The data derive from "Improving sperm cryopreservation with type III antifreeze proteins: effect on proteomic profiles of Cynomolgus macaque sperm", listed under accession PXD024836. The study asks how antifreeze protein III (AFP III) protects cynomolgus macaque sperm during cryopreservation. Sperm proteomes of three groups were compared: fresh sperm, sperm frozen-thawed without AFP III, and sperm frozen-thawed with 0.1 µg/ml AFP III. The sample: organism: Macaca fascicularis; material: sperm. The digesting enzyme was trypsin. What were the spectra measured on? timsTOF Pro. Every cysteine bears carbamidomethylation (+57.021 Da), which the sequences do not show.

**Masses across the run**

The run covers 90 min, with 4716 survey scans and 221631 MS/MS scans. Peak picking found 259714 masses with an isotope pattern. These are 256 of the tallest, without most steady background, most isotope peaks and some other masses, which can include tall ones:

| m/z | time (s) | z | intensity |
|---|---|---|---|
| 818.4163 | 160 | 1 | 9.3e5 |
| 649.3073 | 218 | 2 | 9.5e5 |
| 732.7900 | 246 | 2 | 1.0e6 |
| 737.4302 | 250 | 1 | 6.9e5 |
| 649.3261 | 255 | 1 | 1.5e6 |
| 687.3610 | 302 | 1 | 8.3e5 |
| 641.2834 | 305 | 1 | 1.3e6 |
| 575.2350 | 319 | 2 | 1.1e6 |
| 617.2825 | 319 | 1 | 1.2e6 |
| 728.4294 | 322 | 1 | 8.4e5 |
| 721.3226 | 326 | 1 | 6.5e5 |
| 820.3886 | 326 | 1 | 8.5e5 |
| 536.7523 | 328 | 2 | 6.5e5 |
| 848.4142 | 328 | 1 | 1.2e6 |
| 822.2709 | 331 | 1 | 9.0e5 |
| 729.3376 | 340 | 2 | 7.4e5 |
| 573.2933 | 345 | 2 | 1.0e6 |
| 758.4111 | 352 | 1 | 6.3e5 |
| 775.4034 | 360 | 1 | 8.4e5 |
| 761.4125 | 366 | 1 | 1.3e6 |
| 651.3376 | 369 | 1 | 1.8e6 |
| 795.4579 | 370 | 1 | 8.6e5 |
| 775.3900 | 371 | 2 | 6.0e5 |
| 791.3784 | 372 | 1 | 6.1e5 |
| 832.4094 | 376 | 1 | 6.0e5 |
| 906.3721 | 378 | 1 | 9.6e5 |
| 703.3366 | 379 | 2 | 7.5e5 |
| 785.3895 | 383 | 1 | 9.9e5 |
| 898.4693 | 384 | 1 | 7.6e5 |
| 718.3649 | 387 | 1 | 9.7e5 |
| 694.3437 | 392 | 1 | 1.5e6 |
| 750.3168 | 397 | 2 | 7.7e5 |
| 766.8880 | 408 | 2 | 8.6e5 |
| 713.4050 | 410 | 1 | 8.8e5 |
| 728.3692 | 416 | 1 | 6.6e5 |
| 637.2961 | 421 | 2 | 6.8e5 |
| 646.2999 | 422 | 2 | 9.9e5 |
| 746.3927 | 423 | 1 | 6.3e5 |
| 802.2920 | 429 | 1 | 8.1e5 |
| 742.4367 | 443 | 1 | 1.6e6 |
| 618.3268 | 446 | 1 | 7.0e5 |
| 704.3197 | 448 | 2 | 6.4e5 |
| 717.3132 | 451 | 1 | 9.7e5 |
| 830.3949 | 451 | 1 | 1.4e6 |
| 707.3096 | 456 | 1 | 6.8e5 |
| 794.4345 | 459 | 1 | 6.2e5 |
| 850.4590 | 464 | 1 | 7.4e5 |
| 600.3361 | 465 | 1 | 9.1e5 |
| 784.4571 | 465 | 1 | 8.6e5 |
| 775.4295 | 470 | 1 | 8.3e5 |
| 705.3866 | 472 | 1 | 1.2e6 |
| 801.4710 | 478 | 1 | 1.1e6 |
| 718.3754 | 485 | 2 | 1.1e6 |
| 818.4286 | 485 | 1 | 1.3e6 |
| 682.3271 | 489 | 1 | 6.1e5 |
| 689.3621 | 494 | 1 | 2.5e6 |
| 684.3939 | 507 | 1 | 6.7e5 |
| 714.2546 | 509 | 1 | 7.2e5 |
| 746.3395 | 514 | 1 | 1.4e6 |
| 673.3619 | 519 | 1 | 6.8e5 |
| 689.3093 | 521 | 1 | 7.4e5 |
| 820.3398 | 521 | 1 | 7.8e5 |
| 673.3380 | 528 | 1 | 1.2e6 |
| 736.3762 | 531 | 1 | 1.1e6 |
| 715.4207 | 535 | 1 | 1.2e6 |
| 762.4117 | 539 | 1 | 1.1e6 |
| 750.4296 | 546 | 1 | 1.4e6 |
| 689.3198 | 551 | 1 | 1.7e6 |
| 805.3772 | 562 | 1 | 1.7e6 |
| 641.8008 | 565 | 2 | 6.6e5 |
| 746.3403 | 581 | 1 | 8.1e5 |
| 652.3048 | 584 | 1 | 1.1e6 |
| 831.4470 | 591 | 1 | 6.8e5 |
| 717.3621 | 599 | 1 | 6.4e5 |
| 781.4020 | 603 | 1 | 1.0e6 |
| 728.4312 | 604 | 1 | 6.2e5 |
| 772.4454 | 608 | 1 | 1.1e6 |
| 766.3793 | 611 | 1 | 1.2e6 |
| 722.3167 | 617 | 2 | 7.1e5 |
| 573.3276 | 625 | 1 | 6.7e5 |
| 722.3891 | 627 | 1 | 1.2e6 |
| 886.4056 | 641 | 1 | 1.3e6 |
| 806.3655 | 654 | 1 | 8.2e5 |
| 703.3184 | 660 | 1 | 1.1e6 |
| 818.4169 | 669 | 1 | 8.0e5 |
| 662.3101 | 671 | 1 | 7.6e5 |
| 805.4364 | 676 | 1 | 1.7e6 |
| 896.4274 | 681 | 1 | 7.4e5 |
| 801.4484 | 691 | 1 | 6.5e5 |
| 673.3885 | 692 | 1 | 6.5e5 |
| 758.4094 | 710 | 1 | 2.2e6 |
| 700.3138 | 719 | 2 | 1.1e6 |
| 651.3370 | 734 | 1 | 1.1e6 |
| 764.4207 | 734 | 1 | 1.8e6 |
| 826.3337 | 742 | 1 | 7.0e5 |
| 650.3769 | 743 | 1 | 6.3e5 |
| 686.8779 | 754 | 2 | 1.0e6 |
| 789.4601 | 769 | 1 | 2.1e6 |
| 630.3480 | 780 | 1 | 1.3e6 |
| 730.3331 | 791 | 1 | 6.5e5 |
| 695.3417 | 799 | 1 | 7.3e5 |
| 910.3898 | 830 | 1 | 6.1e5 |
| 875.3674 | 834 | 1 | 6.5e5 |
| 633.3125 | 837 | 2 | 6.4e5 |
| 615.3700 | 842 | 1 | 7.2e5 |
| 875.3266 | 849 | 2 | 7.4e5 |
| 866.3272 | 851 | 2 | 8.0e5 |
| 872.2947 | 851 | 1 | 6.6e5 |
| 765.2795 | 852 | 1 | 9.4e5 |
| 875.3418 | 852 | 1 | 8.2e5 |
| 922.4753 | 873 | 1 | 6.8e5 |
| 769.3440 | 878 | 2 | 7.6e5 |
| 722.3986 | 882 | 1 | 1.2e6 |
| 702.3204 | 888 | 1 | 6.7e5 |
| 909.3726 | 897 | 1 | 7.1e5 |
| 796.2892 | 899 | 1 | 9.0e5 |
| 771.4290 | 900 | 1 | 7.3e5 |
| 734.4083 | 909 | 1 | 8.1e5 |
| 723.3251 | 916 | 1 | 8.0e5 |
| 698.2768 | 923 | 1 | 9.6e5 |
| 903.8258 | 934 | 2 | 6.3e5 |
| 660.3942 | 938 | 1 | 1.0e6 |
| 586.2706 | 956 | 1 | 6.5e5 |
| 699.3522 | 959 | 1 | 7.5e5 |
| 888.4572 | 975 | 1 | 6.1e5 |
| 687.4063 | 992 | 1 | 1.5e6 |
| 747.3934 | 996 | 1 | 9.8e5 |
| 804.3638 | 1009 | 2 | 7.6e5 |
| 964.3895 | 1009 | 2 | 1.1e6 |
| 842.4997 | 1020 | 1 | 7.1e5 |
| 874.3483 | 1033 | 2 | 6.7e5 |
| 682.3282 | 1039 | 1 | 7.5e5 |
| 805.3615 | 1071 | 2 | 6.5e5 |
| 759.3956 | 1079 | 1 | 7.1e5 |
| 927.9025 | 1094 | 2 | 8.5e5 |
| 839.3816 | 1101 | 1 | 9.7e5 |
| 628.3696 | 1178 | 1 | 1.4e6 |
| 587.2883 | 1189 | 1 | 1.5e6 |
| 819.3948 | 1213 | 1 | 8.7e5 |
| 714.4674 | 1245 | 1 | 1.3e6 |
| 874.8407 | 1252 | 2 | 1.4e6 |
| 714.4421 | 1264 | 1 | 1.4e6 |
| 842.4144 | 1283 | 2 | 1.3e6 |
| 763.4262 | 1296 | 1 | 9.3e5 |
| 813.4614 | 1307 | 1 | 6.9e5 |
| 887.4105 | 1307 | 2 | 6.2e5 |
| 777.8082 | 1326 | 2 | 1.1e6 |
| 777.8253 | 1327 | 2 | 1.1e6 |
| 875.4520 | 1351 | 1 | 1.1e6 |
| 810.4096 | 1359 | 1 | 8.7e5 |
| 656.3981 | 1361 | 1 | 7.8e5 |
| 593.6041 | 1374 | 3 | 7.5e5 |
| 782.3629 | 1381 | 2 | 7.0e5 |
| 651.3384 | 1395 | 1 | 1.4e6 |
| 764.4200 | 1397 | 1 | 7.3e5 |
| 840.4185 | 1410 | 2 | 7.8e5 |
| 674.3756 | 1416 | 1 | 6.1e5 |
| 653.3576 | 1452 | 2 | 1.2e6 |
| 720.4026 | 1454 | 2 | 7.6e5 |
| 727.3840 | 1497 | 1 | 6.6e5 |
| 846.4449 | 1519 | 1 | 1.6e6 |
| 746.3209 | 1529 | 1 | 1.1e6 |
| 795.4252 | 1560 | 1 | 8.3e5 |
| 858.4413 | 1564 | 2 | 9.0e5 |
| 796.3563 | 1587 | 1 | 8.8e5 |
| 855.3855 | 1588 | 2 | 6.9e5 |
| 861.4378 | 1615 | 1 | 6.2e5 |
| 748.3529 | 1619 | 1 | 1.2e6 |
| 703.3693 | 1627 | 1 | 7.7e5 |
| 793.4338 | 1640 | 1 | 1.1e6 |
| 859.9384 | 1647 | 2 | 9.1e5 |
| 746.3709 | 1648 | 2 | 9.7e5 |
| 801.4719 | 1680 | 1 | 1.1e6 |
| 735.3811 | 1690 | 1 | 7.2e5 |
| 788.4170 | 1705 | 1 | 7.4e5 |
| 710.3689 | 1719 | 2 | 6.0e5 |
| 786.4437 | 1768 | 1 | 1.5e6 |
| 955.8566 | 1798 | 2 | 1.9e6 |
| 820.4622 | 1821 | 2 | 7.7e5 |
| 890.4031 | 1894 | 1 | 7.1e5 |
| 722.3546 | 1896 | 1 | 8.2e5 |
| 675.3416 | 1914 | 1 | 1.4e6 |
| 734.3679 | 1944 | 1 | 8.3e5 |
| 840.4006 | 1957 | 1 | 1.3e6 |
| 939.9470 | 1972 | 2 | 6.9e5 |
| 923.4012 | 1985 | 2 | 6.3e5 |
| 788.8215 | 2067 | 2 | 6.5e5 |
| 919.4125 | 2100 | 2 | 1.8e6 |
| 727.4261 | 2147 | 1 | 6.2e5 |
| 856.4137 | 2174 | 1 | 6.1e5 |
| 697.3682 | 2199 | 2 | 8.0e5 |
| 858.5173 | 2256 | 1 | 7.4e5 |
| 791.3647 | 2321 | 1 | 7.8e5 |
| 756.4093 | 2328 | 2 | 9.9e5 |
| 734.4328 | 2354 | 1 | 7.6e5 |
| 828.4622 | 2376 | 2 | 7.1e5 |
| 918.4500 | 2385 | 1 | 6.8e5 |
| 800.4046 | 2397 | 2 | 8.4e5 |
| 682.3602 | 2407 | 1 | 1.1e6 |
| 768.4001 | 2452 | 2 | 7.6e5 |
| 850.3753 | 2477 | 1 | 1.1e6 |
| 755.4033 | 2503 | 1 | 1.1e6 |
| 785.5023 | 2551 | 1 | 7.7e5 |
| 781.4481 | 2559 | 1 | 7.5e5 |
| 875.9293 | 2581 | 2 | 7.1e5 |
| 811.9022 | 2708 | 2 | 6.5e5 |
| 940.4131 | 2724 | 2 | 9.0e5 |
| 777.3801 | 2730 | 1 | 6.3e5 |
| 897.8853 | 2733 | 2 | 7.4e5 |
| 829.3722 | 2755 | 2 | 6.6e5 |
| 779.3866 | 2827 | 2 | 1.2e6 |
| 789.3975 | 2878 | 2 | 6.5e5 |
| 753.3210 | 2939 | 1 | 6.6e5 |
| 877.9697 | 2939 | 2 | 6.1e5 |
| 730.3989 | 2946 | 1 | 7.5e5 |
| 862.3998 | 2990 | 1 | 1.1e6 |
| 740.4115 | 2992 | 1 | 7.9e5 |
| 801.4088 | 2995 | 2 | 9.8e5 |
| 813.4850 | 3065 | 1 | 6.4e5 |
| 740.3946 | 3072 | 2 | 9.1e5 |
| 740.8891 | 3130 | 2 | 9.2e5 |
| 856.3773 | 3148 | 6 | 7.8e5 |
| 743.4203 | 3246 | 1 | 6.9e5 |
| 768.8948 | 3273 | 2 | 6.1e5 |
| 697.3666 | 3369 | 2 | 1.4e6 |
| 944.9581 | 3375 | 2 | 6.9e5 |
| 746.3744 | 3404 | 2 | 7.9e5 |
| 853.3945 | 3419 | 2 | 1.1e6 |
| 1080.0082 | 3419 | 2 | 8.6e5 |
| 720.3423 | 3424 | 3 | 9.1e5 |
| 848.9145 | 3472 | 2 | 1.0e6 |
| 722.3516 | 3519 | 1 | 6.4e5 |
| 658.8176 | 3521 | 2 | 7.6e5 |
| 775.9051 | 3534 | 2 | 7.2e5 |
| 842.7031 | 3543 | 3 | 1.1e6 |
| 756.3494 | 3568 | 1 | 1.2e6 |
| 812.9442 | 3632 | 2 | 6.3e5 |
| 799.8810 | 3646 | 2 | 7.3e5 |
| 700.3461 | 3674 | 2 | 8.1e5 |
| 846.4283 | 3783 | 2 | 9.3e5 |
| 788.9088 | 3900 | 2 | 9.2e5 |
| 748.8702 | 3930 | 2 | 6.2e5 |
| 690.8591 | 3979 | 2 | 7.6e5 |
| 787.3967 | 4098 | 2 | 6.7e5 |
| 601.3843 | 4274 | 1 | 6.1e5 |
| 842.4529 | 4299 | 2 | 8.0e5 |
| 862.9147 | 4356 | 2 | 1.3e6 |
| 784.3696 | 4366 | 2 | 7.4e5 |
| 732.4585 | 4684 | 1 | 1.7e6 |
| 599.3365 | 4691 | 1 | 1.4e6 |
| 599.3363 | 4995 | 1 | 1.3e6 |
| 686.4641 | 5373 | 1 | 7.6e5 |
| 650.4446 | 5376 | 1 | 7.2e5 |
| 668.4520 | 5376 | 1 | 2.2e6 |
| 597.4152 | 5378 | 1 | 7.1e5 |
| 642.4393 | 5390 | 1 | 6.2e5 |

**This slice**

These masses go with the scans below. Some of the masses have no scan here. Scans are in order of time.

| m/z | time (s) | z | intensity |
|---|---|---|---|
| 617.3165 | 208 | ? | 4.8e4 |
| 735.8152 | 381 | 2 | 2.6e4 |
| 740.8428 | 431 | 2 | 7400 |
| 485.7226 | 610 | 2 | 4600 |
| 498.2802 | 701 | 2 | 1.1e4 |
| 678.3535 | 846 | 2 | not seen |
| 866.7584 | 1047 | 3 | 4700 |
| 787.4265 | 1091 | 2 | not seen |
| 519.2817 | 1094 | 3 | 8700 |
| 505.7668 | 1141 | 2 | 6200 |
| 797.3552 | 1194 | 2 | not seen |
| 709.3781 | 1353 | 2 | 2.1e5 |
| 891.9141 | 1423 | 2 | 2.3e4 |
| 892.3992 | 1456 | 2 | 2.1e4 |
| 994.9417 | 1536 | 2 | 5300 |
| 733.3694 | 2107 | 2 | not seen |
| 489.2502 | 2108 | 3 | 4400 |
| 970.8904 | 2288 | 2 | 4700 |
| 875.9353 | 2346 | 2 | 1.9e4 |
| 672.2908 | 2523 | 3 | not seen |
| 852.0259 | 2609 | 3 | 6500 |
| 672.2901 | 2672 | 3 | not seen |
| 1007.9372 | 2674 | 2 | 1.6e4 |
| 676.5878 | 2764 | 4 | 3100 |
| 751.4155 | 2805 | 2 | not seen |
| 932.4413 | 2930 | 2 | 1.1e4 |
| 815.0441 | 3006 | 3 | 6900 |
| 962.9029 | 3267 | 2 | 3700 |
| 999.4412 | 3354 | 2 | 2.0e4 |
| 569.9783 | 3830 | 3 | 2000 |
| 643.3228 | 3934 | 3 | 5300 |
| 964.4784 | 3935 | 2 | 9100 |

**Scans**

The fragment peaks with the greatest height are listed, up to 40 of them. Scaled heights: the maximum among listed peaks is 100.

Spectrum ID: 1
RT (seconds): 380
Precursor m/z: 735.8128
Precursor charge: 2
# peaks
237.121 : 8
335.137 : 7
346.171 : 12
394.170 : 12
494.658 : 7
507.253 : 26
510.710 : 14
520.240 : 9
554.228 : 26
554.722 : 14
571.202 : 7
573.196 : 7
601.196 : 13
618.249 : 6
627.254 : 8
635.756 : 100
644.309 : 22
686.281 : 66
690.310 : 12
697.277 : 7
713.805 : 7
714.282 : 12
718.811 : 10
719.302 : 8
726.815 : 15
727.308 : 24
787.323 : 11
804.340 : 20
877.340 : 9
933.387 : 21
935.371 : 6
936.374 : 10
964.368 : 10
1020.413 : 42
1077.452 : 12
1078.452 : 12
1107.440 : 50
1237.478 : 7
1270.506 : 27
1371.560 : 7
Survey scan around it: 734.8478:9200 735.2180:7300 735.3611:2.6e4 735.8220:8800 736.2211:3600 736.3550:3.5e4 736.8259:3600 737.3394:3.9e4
Proposed peptide: VTYSSECHLCSK (confidence 99%)
Explained peaks: b3-H2O = 346.171; y3 = 394.170; y4 = 507.253; y8++ = 510.710; b5-H2O = 520.240; y9++ = 554.228; internal-CHLC = 571.202; y10++ = 635.756; y5 = 644.309; y11++ = 686.281; prec-H2O++ = 726.815; prec-NH3++ = 727.308; y6-NH3 = 787.323; y6 = 804.340; y7 = 933.387; a8 = 936.374; b8 = 964.368; y8 = 1020.413; b9 = 1077.452; b9 isotope = 1078.452; y9 = 1107.440; b10 = 1237.478; y10 = 1270.506; y11 = 1371.560

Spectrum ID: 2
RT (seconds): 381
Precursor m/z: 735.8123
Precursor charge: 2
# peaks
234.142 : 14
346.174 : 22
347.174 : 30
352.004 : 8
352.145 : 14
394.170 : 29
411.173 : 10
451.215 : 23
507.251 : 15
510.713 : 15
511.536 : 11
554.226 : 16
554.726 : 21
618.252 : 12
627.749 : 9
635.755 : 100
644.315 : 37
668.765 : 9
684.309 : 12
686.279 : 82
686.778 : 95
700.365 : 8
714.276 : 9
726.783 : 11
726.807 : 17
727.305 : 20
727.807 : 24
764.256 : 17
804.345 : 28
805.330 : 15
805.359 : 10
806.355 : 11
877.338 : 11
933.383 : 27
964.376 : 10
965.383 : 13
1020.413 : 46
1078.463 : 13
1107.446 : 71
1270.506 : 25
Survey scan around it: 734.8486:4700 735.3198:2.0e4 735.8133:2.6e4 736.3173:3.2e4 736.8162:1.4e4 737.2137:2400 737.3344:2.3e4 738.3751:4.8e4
Same precursor as scan 1 and at about the same time. The peaks in common include scan 1's y7, y8, y8++, y9, y9++, y10, y10++ and y11++.
Proposed peptide: VTYSSECHLCSK (confidence 99%)
Explained peaks: y2 = 234.142; b3-H2O = 346.174; internal-TYS = 352.145; y3 = 394.170; b4 = 451.215; y4 = 507.251; y8++ = 510.713; y9++ = 554.226; y9++ isotope = 554.726; y10++ = 635.755; y5 = 644.315; y11++ = 686.279; y11++ isotope = 686.778; prec-H2O++ = 726.807; prec-NH3++ = 727.305; prec-NH3++ isotope = 727.807; y6 = 804.345; y7 = 933.383; b8 = 964.376; y8 = 1020.413; y9 = 1107.446; y10 = 1270.506

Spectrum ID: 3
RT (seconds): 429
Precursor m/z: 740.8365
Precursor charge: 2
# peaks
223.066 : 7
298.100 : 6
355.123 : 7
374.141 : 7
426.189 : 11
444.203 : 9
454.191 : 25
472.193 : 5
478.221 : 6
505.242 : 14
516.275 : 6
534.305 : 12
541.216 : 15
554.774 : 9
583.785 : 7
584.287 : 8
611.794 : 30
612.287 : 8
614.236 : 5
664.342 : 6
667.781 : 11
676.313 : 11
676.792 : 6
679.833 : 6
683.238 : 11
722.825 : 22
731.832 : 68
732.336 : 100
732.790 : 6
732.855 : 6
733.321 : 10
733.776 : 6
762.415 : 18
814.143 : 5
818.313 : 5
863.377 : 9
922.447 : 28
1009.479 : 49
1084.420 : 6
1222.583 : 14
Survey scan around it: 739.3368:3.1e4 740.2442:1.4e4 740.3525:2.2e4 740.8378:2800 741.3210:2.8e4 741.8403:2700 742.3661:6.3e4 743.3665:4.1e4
Proposed peptide: EEGGVSCVEHLHK (confidence 99%)
Explained peaks: b3-H2O = 298.100; b4-H2O = 355.123; a5 = 444.203; b5-H2O = 454.191; b5 = 472.193; y8++ = 505.242; y4 = 534.305; b6-H2O = 541.216; y9++ = 554.774; y11++ = 611.794; b12++ = 667.781; y12++ = 676.313; prec-H2O++ = 731.832; prec-NH3++ = 732.336; y6 = 762.415; b8 = 818.313; y7 = 922.447; y8 = 1009.479; b10 = 1084.420; y11 = 1222.583

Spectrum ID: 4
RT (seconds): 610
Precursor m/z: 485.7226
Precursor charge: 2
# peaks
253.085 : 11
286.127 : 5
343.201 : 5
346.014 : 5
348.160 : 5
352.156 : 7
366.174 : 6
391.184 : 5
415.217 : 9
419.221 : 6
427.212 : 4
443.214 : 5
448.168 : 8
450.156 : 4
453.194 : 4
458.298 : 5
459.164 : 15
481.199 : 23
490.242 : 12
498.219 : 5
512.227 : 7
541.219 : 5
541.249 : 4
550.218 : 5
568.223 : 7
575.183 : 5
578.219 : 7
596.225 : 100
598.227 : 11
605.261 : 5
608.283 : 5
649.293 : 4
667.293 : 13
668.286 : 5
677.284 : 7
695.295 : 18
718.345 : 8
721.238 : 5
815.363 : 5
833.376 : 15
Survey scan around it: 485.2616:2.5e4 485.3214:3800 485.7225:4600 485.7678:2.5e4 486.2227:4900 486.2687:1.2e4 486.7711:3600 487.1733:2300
Proposed peptide: HDIDDVEK (confidence 98%)
Explained peaks: b3-H2O = 348.160; b3 = 366.174; b4 = 481.199; y4 = 490.242; b5-H2O = 578.219; b5 = 596.225; y5 = 605.261; a6 = 667.293; b6-H2O = 677.284; b6 = 695.295; y6 = 718.345; y7-H2O = 815.363; y7 = 833.376

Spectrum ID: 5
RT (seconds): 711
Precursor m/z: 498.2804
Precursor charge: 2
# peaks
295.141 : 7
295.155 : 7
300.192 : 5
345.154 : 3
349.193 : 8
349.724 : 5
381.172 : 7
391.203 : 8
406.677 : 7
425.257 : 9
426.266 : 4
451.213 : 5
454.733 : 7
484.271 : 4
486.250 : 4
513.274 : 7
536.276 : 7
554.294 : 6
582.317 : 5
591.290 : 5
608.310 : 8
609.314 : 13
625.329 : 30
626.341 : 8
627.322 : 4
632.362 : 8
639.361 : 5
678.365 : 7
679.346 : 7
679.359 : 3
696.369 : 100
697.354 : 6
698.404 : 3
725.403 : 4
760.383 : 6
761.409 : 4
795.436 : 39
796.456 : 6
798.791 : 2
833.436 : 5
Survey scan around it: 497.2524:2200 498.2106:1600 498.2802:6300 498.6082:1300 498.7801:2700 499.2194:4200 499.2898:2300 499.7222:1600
Proposed peptide: SLVAAELHR (confidence 98%)
Explained peaks: y2-NH3 = 295.141; b3 = 300.192; y3 = 425.257; y4-H2O = 536.276; y4 = 554.294; y5-NH3 = 608.310; y5 = 625.329; y6-H2O = 678.365; y6-NH3 = 679.346; y6 = 696.369; y7 = 795.436

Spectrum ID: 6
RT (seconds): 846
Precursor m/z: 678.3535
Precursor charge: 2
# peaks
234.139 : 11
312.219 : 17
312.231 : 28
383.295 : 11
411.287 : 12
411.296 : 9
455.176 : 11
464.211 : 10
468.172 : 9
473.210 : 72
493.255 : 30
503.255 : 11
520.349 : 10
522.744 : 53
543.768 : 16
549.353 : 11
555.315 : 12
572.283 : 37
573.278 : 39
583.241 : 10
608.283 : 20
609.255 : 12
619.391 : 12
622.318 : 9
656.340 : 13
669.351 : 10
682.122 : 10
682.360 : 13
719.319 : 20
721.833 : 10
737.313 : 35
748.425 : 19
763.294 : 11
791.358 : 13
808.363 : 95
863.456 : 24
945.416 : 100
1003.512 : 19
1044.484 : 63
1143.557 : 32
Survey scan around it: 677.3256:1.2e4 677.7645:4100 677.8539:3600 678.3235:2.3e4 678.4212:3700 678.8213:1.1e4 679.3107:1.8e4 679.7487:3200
Proposed peptide: LVVVHAEDGTTSK (confidence 99%)
Explained peaks: y2 = 234.139; b3 = 312.231; b4 = 411.296; y9-H2O++ = 464.211; y9++ = 473.210; y5 = 493.255; y10++ = 522.744; y11++ = 572.283; y6 = 608.283; b6 = 619.391; prec-H2O++ = 669.351; y7-H2O = 719.319; y7 = 737.313; b7 = 748.425; y8 = 808.363; b8 = 863.456; y9 = 945.416; b10-H2O = 1003.512; y10 = 1044.484; y11 = 1143.557

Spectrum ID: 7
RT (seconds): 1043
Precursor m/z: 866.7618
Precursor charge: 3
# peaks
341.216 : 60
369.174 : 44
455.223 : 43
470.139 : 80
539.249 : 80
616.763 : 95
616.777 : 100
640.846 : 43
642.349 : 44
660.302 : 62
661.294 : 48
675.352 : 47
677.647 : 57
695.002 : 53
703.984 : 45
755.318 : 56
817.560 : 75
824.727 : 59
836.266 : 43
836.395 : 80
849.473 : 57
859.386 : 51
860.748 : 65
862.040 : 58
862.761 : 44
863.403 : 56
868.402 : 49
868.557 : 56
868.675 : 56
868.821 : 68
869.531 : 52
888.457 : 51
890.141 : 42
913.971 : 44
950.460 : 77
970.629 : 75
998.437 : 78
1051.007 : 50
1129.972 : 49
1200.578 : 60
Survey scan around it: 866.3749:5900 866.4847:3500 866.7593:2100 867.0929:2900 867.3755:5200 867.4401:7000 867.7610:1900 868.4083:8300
Proposed peptide: KESIHSIQGSIVSPHTAATN[Deamidated]GGYSR (confidence 60%)
Explained peaks: y5 = 539.249; y12++ = 616.777; b13-NH3++ = 675.352; y7 = 755.318; prec-H2O+++ = 860.748; b18-NH3++ = 913.971; y19-NH3++ = 950.460; y10 = 998.437

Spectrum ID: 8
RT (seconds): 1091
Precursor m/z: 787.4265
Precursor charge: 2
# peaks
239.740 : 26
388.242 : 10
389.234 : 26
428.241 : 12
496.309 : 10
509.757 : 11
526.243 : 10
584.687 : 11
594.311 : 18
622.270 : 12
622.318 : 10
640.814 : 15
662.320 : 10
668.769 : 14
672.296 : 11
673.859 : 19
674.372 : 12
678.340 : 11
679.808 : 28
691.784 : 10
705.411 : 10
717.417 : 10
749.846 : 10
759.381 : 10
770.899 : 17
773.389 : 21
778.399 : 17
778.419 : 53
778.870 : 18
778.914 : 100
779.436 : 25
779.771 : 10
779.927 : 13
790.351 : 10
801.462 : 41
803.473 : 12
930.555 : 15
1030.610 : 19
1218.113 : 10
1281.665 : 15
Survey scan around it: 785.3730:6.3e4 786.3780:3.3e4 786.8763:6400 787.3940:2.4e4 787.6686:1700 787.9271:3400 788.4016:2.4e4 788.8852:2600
Proposed peptide: QVANMTKPTTIIEK (confidence 90%)
Explained peaks: y3 = 389.234; b5-H2O = 526.243; y12++ = 673.859; b7 = 773.389; prec-H2O++ = 778.419; prec-NH3++ = 778.914; y7 = 801.462; y9 = 1030.610; b12-NH3 = 1281.665

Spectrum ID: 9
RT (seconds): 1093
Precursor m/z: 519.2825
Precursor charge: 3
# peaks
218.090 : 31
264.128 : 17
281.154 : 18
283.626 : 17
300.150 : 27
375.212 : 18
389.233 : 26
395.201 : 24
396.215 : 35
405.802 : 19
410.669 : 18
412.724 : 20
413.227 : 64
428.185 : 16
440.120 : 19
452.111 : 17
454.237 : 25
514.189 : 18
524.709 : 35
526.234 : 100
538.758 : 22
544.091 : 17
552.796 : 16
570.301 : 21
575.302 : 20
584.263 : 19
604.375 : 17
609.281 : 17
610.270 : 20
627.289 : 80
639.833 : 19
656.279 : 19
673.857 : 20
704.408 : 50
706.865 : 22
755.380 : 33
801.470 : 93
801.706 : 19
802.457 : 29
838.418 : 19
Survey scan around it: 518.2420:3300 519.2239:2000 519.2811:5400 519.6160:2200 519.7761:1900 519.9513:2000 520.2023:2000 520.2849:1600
Proposed peptide: QVANMT[Dehydrated]KPTTIIEK (confidence 30%)
Explained peaks: b3-H2O = 281.154; y3 = 389.233; b4-H2O = 395.201; b5-H2O = 526.234; b11-H2O++ = 575.302; b6-H2O = 609.281; b6-NH3 = 610.270; b6 = 627.289; y6 = 704.408; b7 = 755.380; y7 = 801.470

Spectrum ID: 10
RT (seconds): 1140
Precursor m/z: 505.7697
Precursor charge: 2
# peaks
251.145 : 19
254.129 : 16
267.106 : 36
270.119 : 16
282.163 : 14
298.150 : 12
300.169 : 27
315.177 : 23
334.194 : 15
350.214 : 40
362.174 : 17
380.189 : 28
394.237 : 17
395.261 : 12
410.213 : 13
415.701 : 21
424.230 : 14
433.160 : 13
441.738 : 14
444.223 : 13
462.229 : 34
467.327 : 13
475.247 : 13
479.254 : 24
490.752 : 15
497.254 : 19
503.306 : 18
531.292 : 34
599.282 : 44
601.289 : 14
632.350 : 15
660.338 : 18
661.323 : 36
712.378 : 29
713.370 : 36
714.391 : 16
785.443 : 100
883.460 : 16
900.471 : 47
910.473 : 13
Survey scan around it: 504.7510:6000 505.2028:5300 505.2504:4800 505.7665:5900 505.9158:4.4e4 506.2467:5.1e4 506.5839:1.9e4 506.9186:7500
Proposed peptide: QAVIHEWK (confidence 95%)
Explained peaks: b4-H2O = 394.237; y7++ = 441.738; y3-H2O = 444.223; y3 = 462.229; prec-NH3++ = 497.254; y4 = 599.282; b6-H2O = 660.338; b6-NH3 = 661.323; y5 = 712.378

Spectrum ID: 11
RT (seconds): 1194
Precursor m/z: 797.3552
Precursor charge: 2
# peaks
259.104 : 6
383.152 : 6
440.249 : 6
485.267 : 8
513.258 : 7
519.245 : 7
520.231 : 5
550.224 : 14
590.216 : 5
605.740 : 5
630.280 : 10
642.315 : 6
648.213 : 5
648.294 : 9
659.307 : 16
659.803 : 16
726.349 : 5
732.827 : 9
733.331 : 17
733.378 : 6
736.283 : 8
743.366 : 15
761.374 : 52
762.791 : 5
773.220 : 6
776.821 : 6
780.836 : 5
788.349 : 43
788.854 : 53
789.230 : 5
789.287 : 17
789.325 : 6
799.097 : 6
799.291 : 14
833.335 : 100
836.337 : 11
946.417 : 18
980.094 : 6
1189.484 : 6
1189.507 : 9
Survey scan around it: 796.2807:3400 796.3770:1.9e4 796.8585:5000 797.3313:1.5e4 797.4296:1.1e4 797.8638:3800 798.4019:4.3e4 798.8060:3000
Proposed peptide: EFKDQLPADECNK (confidence 99%)
Explained peaks: b2-H2O = 259.104; internal-KDQL = 485.267; b4 = 520.231; y4 = 550.224; b5-H2O = 630.280; y5-NH3 = 648.213; b5 = 648.294; y11++ = 659.307; y11++ isotope = 659.803; y12++ = 732.827; a6 = 733.378; y6 = 736.283; b6-H2O = 743.366; b6 = 761.374; prec-H2O++ = 788.349; prec-NH3++ = 788.854; y7 = 833.335; y8 = 946.417; y10 = 1189.507

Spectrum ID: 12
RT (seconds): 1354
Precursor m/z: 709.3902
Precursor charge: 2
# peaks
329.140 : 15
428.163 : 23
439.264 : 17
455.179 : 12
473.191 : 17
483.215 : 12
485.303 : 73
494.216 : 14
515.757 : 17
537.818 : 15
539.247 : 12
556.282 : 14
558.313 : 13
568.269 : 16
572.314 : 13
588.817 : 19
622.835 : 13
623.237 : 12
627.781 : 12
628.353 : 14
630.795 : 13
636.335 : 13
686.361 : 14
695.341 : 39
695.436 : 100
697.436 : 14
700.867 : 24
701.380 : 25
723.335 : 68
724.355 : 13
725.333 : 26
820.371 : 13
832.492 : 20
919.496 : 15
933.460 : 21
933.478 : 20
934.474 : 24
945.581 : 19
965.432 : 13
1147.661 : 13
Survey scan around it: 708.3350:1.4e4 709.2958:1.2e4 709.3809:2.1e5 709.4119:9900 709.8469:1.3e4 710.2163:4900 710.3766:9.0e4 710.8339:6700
Proposed peptide: GSQAELHPLPQLK (confidence 99%)
Explained peaks: internal-QAE = 329.140; b5-H2O = 455.179; b5 = 473.191; y4 = 485.303; b10++ = 515.757; y9++ = 537.818; b6-H2O = 568.269; y11-H2O++ = 628.353; b12++ = 636.335; a7 = 695.341; y6 = 695.436; prec-NH3++ = 700.867; b7 = 723.335; b8 = 820.371; y7 = 832.492; b9 = 933.478; y8 = 945.581

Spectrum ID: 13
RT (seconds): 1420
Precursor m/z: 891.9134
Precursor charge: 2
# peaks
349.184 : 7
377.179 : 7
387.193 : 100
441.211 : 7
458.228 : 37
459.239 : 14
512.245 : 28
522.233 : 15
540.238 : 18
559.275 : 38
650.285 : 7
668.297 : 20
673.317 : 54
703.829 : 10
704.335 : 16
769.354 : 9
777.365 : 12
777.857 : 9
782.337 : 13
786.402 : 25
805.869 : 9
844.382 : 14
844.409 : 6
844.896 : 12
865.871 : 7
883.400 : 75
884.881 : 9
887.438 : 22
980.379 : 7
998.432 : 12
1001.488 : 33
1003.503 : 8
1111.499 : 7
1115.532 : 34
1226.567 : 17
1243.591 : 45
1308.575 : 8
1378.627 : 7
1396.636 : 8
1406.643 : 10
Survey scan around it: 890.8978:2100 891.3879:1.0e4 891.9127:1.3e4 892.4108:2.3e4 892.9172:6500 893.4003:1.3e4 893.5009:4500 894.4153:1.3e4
Proposed peptide: ATGFYQNNTLNTAPDR (confidence 99%)
Explained peaks: a4 = 349.184; b4 = 377.179; y3 = 387.193; y4-NH3 = 441.211; y4 = 458.228; a5 = 512.245; b5-H2O = 522.233; b5 = 540.238; y5 = 559.275; b6-H2O = 650.285; b6 = 668.297; y6 = 673.317; y12++ = 703.829; y12++ isotope = 704.335; y13++ = 777.365; b7 = 782.337; y7 = 786.402; y14++ = 805.869; prec-NH3++ = 883.400; y8 = 887.438; y9 = 1001.488; y10 = 1115.532; y11-NH3 = 1226.567; y11 = 1243.591; b12-NH3 = 1308.575; b13-H2O = 1378.627; b13 = 1396.636; y12 = 1406.643

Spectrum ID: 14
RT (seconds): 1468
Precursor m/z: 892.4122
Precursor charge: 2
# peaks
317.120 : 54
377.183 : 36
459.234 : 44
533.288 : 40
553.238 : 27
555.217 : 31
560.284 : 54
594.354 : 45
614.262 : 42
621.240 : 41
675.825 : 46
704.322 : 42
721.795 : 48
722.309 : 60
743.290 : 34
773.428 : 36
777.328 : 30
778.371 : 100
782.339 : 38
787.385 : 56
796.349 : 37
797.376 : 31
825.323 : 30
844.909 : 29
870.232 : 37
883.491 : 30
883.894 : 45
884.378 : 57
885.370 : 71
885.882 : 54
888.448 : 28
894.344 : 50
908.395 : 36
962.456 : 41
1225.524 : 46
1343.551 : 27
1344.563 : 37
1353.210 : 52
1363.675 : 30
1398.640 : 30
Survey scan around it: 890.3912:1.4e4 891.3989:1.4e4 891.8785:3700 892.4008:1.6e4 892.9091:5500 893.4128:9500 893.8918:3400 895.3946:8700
Proposed peptide: ATGFYQNNTLN[Deamidated]TAPDR (confidence 30%)
Explained peaks: b4 = 377.183; y12++ = 704.322; b7 = 782.339; y7 = 787.385; prec-NH3++ = 883.894; y8 = 888.448; b11 = 1225.524

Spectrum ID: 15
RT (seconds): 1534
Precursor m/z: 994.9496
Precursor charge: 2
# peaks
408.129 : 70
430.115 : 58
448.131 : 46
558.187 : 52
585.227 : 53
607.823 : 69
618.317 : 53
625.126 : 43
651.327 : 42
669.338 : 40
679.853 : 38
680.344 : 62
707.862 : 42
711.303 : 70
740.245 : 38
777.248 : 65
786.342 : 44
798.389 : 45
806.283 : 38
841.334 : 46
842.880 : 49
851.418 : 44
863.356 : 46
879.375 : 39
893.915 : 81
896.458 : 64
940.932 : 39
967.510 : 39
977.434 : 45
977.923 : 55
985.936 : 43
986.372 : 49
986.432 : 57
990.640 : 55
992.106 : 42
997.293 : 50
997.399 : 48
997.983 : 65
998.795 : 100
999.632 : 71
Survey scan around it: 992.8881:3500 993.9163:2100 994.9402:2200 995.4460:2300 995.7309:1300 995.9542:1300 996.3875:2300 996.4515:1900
Proposed peptide: SDDEQGGSVFAVQSHGVNR (confidence 60%)
Explained peaks: y6-H2O = 651.327; y6 = 669.338; y14++ = 707.862; y17++ = 893.915; y8 = 896.458; y9 = 967.510; prec-H2O++ = 985.936; prec-NH3++ = 986.432

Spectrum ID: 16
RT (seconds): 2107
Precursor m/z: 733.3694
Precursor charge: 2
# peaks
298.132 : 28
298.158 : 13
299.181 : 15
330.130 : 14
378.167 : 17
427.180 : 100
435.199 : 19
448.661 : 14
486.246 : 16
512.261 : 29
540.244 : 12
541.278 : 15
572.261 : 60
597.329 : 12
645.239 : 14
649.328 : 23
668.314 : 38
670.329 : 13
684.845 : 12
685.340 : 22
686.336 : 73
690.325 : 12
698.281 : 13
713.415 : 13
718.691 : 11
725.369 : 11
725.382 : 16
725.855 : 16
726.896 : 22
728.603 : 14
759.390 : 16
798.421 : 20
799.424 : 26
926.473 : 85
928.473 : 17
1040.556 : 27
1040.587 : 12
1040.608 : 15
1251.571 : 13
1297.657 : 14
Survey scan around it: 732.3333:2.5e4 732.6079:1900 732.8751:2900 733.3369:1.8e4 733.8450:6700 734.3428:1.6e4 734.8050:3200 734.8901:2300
Proposed peptide: PAEEIQIIHMER (confidence 99%)
Explained peaks: b3 = 298.132; internal-AEE = 330.130; b4 = 427.180; y3 = 435.199; y4 = 572.261; y10++ = 649.328; b6 = 668.314; y11++ = 684.845; y5 = 685.340; y6 = 798.421; y7 = 926.473; y10 = 1297.657

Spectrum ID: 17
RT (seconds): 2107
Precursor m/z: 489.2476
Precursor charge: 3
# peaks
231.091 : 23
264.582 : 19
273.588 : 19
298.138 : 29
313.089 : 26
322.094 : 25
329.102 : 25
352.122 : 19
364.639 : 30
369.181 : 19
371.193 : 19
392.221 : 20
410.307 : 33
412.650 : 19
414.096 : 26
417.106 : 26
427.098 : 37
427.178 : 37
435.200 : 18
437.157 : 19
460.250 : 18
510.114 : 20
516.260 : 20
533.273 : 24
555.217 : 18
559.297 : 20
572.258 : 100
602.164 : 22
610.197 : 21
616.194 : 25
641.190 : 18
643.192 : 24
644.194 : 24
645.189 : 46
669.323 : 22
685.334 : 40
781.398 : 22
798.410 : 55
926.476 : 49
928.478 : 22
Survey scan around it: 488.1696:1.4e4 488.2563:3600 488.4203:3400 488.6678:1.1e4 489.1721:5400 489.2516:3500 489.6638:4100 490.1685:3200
Same neutral mass as scan 16, at another charge and at about the same time. The peaks in common include scan 16's b3, b4, y3, y4, y5, y6 and y7.
Proposed peptide: PAEEIQIIHMER (confidence 99%)
Explained peaks: b3 = 298.138; b4 = 427.178; y3 = 435.200; y4-NH3 = 555.217; y4 = 572.258; y5 = 685.334; b7 = 781.398; y6 = 798.410; y7 = 926.476

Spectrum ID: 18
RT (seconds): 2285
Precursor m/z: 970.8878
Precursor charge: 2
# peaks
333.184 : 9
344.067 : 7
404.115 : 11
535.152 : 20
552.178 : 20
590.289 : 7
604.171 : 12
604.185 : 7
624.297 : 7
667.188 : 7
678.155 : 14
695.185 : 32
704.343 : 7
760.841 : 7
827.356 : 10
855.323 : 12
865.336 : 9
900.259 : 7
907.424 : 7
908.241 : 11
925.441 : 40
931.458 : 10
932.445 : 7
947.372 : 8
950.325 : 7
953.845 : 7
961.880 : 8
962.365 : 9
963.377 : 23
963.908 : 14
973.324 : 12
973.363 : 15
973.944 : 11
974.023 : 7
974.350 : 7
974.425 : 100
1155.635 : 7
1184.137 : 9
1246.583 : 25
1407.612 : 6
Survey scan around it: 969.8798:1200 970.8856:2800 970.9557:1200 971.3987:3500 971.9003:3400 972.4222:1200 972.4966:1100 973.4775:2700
Proposed peptide: CENMCPSMNLFSHGTR (confidence 90%)
Explained peaks: y3 = 333.184; b3 = 404.115; b4 = 535.152; a5 = 667.188; b5-NH3 = 678.155; b5 = 695.185; y6 = 704.343; y8 = 931.458; prec-H2O++ = 961.880; prec-NH3++ = 962.365; y11 = 1246.583

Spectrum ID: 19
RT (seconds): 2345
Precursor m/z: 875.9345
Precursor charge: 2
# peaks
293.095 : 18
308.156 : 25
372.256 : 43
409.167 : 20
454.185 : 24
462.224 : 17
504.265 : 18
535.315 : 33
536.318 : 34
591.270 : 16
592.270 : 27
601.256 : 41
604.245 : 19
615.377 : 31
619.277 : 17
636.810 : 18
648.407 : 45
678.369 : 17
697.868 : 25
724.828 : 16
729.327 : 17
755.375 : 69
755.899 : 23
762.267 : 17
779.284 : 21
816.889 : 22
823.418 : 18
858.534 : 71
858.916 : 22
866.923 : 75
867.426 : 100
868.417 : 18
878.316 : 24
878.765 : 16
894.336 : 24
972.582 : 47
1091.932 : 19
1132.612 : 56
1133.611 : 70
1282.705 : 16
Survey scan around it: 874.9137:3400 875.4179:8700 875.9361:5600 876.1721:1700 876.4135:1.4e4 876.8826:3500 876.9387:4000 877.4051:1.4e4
Proposed peptide: ELDNFCNPIIYKPK (confidence 90%)
Explained peaks: y3 = 372.256; b4-H2O = 454.185; y4 = 535.315; a5 = 591.270; b5-H2O = 601.256; b5 = 619.277; y5 = 648.407; b6-NH3 = 762.267; b6 = 779.284; y7 = 858.534; prec-H2O++ = 866.923; prec-NH3++ = 867.426; y8 = 972.582; y9 = 1132.612; y9 isotope = 1133.611

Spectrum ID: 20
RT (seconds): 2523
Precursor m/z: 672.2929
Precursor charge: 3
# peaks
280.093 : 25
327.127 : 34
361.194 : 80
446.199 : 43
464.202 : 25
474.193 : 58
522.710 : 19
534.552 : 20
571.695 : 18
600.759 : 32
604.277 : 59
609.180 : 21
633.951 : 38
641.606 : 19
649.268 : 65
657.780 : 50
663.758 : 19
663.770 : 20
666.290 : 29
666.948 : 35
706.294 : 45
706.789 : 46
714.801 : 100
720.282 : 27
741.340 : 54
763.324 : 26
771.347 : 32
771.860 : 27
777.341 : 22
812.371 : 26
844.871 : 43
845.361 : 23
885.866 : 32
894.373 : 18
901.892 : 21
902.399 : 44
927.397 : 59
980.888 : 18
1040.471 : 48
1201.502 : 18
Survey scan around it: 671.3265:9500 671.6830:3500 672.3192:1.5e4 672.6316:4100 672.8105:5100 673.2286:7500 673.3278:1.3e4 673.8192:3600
Proposed peptide: DPNFINNCLDAHNEWR (confidence 99%)
Explained peaks: b3 = 327.127; y2 = 361.194; a4 = 446.199; y7++ = 464.202; b4 = 474.193; y9++ = 600.759; y4 = 604.277; y15+++ = 633.951; y10-NH3++ = 649.268; y10++ = 657.780; prec-H2O+++ = 666.290; b12++ = 706.294; y11++ = 714.801; y5 = 741.340; b13++ = 763.324; y12++ = 771.347; y6 = 812.371; y13++ = 844.871; y14++ = 901.892; y14++ isotope = 902.399; y7 = 927.397; y8 = 1040.471

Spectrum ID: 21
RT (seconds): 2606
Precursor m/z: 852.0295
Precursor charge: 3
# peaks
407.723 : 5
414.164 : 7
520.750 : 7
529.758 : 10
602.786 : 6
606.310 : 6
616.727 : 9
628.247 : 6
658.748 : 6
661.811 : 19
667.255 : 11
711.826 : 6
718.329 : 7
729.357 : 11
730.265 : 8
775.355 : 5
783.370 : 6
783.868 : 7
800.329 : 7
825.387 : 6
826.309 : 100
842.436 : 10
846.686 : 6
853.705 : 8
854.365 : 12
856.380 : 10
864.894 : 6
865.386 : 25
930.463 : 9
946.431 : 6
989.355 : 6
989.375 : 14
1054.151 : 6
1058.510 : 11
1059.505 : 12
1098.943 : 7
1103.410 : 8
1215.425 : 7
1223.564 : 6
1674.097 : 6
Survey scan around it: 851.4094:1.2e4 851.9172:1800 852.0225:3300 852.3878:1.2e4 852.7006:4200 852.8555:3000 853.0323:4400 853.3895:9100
Proposed peptide: TEKPCLLSEYTENYPCYHSY (confidence 90%)
Explained peaks: b9-H2O++ = 520.750; b9++ = 529.758; y9++ = 616.727; y10-NH3++ = 658.748; b11++ = 661.811; y10++ = 667.255; b6 = 729.357; y6 = 826.309; b7 = 842.436; b14-NH3++ = 856.380; b14++ = 864.894; y7 = 989.375; b9 = 1058.510; b9 isotope = 1059.505; y8 = 1103.410; y9-NH3 = 1215.425

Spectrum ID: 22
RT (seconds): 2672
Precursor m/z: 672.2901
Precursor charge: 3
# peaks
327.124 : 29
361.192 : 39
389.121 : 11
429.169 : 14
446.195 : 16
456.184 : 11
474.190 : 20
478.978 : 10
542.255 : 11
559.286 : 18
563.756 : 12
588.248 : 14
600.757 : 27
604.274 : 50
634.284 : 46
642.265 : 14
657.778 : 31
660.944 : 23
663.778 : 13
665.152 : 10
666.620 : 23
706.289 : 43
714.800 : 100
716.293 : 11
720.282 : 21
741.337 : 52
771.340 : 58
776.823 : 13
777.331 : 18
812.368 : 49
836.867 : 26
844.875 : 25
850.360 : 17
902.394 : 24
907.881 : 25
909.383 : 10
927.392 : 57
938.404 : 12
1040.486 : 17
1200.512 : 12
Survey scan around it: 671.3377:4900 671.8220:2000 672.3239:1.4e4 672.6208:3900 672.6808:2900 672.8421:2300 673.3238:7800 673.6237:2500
The same precursor as scan 20, but 2 min later. Recurring here: that scan's y6, y7, y8, y9++, y10++, y11++, y12++ and y13++.
Proposed peptide: DPNFINNCLDAHNEWR (confidence 99%)
Explained peaks: b3 = 327.124; y2 = 361.192; internal-NNC = 389.121; a4 = 446.195; b4-H2O = 456.184; b4 = 474.190; y9++ = 600.757; y4 = 604.274; y10++ = 657.778; prec-NH3+++ = 666.620; y11-NH3++ = 706.289; y11++ = 714.800; y5 = 741.337; y12++ = 771.340; y6 = 812.368; y13++ = 844.875; y7-H2O = 909.383; y7 = 927.392; y8 = 1040.486; y9 = 1200.512

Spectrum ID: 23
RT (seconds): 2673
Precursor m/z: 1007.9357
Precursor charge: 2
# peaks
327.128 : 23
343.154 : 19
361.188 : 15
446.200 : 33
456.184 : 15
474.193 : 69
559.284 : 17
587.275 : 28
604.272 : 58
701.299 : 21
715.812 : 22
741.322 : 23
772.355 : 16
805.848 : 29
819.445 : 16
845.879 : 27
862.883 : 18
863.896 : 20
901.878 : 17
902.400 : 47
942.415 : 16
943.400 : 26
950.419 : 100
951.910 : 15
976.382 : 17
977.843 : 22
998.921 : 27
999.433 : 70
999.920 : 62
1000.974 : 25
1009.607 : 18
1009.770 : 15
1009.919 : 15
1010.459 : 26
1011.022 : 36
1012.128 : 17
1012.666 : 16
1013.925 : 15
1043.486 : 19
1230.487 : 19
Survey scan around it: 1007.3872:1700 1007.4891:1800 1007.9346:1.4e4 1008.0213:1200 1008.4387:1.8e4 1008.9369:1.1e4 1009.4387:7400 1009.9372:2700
The same neutral mass as scan 20, in a different charge state, but 2 min later. Recurring here: that scan's b3, b4, y2, y4 and y14++.
Proposed peptide: DPNFINNCLDAHNEWR (confidence 70%)
Explained peaks: b3 = 327.128; y2 = 361.188; a4 = 446.200; b4-H2O = 456.184; b4 = 474.193; a5 = 559.284; b5 = 587.275; y4 = 604.272; y5 = 741.322; y14++ = 901.878; y15++ = 950.419; prec-H2O++ = 998.921; prec-NH3++ = 999.433

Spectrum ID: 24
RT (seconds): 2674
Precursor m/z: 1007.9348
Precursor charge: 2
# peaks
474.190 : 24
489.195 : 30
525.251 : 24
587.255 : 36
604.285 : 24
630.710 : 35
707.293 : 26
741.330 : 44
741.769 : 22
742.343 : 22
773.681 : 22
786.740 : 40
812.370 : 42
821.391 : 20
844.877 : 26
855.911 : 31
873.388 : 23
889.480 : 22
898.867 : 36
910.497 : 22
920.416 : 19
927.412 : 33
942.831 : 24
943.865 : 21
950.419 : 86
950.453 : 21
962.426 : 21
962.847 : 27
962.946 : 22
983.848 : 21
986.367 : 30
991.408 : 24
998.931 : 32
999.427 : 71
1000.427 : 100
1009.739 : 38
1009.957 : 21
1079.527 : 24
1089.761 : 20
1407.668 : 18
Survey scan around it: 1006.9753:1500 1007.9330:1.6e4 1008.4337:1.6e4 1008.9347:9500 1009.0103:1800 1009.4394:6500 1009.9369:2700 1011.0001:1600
The same neutral mass as scan 20, in a different charge state, but 3 min later. Shared peaks include that scan's b4, y4, y5, y6, y7 and y13++.
Proposed peptide: DPNFINNCLDAHNEWR (confidence 90%)
Explained peaks: b4 = 474.190; y4-NH3 = 587.255; y4 = 604.285; y5 = 741.330; y6 = 812.370; y13++ = 844.877; y7 = 927.412; y15++ = 950.419; prec-H2O++ = 998.931; prec-NH3++ = 999.427

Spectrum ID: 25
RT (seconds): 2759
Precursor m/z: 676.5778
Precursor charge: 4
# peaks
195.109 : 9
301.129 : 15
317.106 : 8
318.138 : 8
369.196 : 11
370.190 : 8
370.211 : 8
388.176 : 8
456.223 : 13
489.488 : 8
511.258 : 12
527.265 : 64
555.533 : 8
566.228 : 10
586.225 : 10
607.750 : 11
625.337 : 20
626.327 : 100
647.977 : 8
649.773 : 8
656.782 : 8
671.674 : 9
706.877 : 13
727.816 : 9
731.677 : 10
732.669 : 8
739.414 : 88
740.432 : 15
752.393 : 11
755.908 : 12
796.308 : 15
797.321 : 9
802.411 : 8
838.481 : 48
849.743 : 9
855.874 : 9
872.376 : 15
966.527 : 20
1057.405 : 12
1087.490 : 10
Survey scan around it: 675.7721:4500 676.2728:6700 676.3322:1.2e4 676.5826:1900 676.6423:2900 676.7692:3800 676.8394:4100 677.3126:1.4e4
Proposed peptide: IVGGWECEK[Carbamyl]HSQPWQVLVASHGR (confidence 30%); or [Carbamyl]-IVGGWECEKHSQPWQVLVASHGR (confidence 5%)
Explained peaks, taking the likeliest candidate: internal-GGW = 301.129; y3 = 369.196; y7++ = 370.211; y4 = 456.223; internal-PWQV = 511.258; y5 = 527.265; y11++ = 625.337; y6 = 626.327; b12++ = 727.816; y7 = 739.414; y8 = 838.481; y9 = 966.527; y18-NH3++ = 1087.490

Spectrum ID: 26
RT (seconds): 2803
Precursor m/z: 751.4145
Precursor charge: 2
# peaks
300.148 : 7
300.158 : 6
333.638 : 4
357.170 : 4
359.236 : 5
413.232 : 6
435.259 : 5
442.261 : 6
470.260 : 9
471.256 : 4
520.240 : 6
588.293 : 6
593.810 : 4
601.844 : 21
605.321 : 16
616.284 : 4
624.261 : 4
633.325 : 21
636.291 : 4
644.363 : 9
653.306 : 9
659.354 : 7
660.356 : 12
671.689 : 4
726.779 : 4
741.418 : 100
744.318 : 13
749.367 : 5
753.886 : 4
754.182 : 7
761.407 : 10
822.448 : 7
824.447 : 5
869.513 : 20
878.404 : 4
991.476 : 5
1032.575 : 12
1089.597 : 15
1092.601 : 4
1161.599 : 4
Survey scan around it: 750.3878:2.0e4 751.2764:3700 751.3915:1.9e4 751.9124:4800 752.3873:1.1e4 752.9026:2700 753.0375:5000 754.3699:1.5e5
Proposed peptide: ALDLGYKPGVEAIR (confidence 99%)
Explained peaks: b3 = 300.158; y3 = 359.236; b4 = 413.232; y8++ = 435.259; a5 = 442.261; b5 = 470.260; y4-NH3 = 471.256; y11++ = 601.844; a6 = 605.321; b6 = 633.325; y6 = 644.363; y12++ = 659.354; y7 = 741.418; b7 = 761.407; y8 = 869.513; y9 = 1032.575; y10 = 1089.597

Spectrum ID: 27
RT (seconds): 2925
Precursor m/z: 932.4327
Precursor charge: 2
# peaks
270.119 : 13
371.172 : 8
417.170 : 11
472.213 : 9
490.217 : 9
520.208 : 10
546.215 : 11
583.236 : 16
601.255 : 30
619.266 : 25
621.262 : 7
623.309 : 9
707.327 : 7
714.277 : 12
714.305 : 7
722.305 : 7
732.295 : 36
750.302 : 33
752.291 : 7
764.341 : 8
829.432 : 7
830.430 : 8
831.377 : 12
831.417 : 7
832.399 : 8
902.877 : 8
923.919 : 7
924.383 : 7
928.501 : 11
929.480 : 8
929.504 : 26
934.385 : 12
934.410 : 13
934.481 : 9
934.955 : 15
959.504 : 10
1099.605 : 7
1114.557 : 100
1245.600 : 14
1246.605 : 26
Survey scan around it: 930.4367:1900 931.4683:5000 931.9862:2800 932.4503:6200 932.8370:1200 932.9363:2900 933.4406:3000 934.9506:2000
Proposed peptide: TTWTEMPSTASTLSTIH (confidence 90%)
Explained peaks: b3-H2O = 371.172; internal-WTE = 417.170; b4-H2O = 472.213; b4 = 490.217; b5-H2O = 601.255; b5 = 619.266; y12++ = 623.309; a6 = 722.305; b6-H2O = 732.295; b6 = 750.302; y8 = 829.432; y8 isotope = 830.430; y15++ = 831.377; prec-NH3++ = 923.919; b8 = 934.385; y11 = 1114.557; y12 = 1245.600

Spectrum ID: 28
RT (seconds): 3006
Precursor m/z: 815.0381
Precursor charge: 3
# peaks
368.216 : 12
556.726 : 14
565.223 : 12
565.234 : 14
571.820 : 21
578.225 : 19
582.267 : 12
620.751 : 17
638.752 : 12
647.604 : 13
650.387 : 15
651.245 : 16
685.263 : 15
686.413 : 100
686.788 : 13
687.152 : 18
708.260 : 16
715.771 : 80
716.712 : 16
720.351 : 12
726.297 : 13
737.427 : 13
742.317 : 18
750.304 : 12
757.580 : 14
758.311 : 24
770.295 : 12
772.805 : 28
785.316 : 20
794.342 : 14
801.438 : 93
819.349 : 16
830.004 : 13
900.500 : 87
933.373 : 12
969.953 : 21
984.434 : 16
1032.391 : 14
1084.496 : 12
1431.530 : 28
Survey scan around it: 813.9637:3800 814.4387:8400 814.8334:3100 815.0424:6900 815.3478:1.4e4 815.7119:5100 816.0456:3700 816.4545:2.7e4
Proposed peptide: GDPEKEEEEEEELVDPLTTVR (confidence 90%)
Explained peaks: y10++ = 571.820; b10-NH3++ = 578.225; b11++ = 651.245; y6 = 686.413; b12++ = 715.771; internal-PEKEEE = 742.317; b7 = 785.316; y7 = 801.438; y8 = 900.500; b17++ = 984.434

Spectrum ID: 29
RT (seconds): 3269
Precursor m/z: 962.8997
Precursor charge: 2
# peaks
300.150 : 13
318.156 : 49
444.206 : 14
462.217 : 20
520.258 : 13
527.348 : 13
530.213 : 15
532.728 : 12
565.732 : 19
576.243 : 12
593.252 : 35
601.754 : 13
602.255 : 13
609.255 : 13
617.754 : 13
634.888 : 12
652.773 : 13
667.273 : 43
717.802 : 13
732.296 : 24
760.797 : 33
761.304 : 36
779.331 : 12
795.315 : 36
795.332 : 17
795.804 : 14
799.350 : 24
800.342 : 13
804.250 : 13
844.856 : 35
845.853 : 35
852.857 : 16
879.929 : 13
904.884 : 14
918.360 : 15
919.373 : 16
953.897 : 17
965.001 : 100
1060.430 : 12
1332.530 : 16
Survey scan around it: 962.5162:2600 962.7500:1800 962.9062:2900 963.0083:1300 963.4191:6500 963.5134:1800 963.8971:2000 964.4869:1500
Proposed peptide: ASSHSTDLMEAMAMGSVEA (confidence 60%)
Explained peaks: y3-H2O = 300.150; y5-H2O = 444.206; y5 = 462.217; b10++ = 530.213; b11++ = 565.732; y6 = 593.252; b14++ = 732.296; b15++ = 760.797; b15++ isotope = 761.304; b16-H2O++ = 795.315; y8 = 795.332; b8 = 799.350; b17-H2O++ = 844.856; b18++ = 918.360; prec-H2O++ = 953.897; b13 = 1332.530

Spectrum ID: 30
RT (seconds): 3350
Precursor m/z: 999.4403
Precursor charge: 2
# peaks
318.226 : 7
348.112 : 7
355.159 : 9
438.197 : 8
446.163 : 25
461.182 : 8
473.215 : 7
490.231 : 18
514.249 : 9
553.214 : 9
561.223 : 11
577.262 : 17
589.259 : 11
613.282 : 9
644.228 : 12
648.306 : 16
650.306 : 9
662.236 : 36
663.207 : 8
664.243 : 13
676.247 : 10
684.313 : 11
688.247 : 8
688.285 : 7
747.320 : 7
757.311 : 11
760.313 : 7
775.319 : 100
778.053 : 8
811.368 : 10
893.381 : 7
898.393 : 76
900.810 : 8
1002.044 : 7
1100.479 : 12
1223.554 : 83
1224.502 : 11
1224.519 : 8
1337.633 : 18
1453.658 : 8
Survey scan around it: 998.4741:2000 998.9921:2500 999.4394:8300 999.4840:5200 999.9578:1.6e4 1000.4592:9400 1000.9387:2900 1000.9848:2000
Proposed peptide: VDACTDLPDISYASWER (confidence 90%)
Explained peaks: b4 = 446.163; y3 = 490.231; y4 = 577.262; b6-H2O = 644.228; y5 = 648.306; b6 = 662.236; a7 = 747.320; b7-H2O = 757.311; b7 = 775.319; y6 = 811.368; y7 = 898.393; b10 = 1100.479; y10 = 1223.554

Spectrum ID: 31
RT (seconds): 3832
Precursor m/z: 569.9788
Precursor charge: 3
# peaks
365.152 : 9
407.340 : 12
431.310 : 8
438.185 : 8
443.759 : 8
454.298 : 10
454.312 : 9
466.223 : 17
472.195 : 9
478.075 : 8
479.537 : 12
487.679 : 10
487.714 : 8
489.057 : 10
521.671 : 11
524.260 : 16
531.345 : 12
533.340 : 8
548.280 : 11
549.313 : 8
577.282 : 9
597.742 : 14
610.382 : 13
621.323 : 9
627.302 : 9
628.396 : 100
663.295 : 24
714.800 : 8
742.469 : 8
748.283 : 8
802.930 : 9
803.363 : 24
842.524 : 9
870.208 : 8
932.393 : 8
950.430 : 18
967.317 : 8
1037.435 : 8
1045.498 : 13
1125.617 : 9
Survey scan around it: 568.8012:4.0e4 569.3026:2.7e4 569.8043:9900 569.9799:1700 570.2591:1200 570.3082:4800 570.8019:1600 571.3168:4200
Proposed peptide: QDVLHSWTIPTLGLK (confidence 60%)
Explained peaks: internal-LHSW = 524.260; y5 = 531.345; y10-H2O++ = 549.313; y6-H2O = 610.382; y6 = 628.396; y8 = 842.524; b8-NH3 = 950.430

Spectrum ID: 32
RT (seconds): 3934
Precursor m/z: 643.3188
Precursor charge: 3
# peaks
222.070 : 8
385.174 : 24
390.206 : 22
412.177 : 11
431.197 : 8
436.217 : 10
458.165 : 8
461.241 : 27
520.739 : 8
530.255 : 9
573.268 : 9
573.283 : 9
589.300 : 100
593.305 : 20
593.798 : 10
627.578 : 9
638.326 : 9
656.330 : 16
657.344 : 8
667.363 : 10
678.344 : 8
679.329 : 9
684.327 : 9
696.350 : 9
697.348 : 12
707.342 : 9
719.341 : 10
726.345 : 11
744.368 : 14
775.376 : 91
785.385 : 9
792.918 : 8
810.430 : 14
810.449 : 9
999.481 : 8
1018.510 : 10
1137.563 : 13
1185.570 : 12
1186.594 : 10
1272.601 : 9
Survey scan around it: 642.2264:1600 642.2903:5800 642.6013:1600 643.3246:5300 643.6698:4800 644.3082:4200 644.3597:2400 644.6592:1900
Proposed peptide: VNMPTLSPAELWQATNR (confidence 90%)
Explained peaks: y3 = 390.206; y7-NH3++ = 436.217; y4 = 461.241; y5 = 589.300; b6-H2O = 638.326; b7-NH3 = 726.345; y6 = 775.376

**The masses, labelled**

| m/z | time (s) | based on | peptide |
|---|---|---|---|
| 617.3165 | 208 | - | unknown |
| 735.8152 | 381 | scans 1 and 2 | VTYSSECHLCSK |
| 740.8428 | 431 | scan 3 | EEGGVSCVEHLHK |
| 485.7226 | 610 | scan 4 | HDIDDVEK |
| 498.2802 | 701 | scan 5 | SLVAAELHR |
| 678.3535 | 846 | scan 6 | LVVVHAEDGTTSK |
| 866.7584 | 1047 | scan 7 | KESIHSIQGSIVSPHTAATN[Deamidated]GGYSR (uncertain) |
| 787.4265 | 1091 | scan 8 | QVANMTKPTTIIEK |
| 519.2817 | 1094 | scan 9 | QVANMT[Dehydrated]KPTTIIEK (only a guess) |
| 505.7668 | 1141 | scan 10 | QAVIHEWK |
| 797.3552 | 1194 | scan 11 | EFKDQLPADECNK |
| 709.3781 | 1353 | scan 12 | GSQAELHPLPQLK |
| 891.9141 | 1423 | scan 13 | ATGFYQNNTLNTAPDR |
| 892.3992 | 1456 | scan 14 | ATGFYQNNTLN[Deamidated]TAPDR (only a guess) |
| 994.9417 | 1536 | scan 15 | SDDEQGGSVFAVQSHGVNR (uncertain) |
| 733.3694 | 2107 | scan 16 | PAEEIQIIHMER |
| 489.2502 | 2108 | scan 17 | PAEEIQIIHMER |
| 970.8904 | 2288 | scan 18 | CENMCPSMNLFSHGTR |
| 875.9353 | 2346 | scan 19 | ELDNFCNPIIYKPK |
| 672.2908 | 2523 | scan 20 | DPNFINNCLDAHNEWR |
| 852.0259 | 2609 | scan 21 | TEKPCLLSEYTENYPCYHSY |
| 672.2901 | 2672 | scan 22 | DPNFINNCLDAHNEWR |
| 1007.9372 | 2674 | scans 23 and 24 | DPNFINNCLDAHNEWR |
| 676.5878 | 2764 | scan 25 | IVGGWECEK[Carbamyl]HSQPWQVLVASHGR (only a guess) |
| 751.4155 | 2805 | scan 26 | ALDLGYKPGVEAIR |
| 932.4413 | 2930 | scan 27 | TTWTEMPSTASTLSTIH |
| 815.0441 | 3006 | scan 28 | GDPEKEEEEEEELVDPLTTVR |
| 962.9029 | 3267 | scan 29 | ASSHSTDLMEAMAMGSVEA (uncertain) |
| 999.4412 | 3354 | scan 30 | VDACTDLPDISYASWER |
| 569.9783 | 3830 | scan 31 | QDVLHSWTIPTLGLK (uncertain) |
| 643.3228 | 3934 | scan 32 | VNMPTLSPAELWQATNR |
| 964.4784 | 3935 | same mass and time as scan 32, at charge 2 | VNMPTLSPAELWQATNR |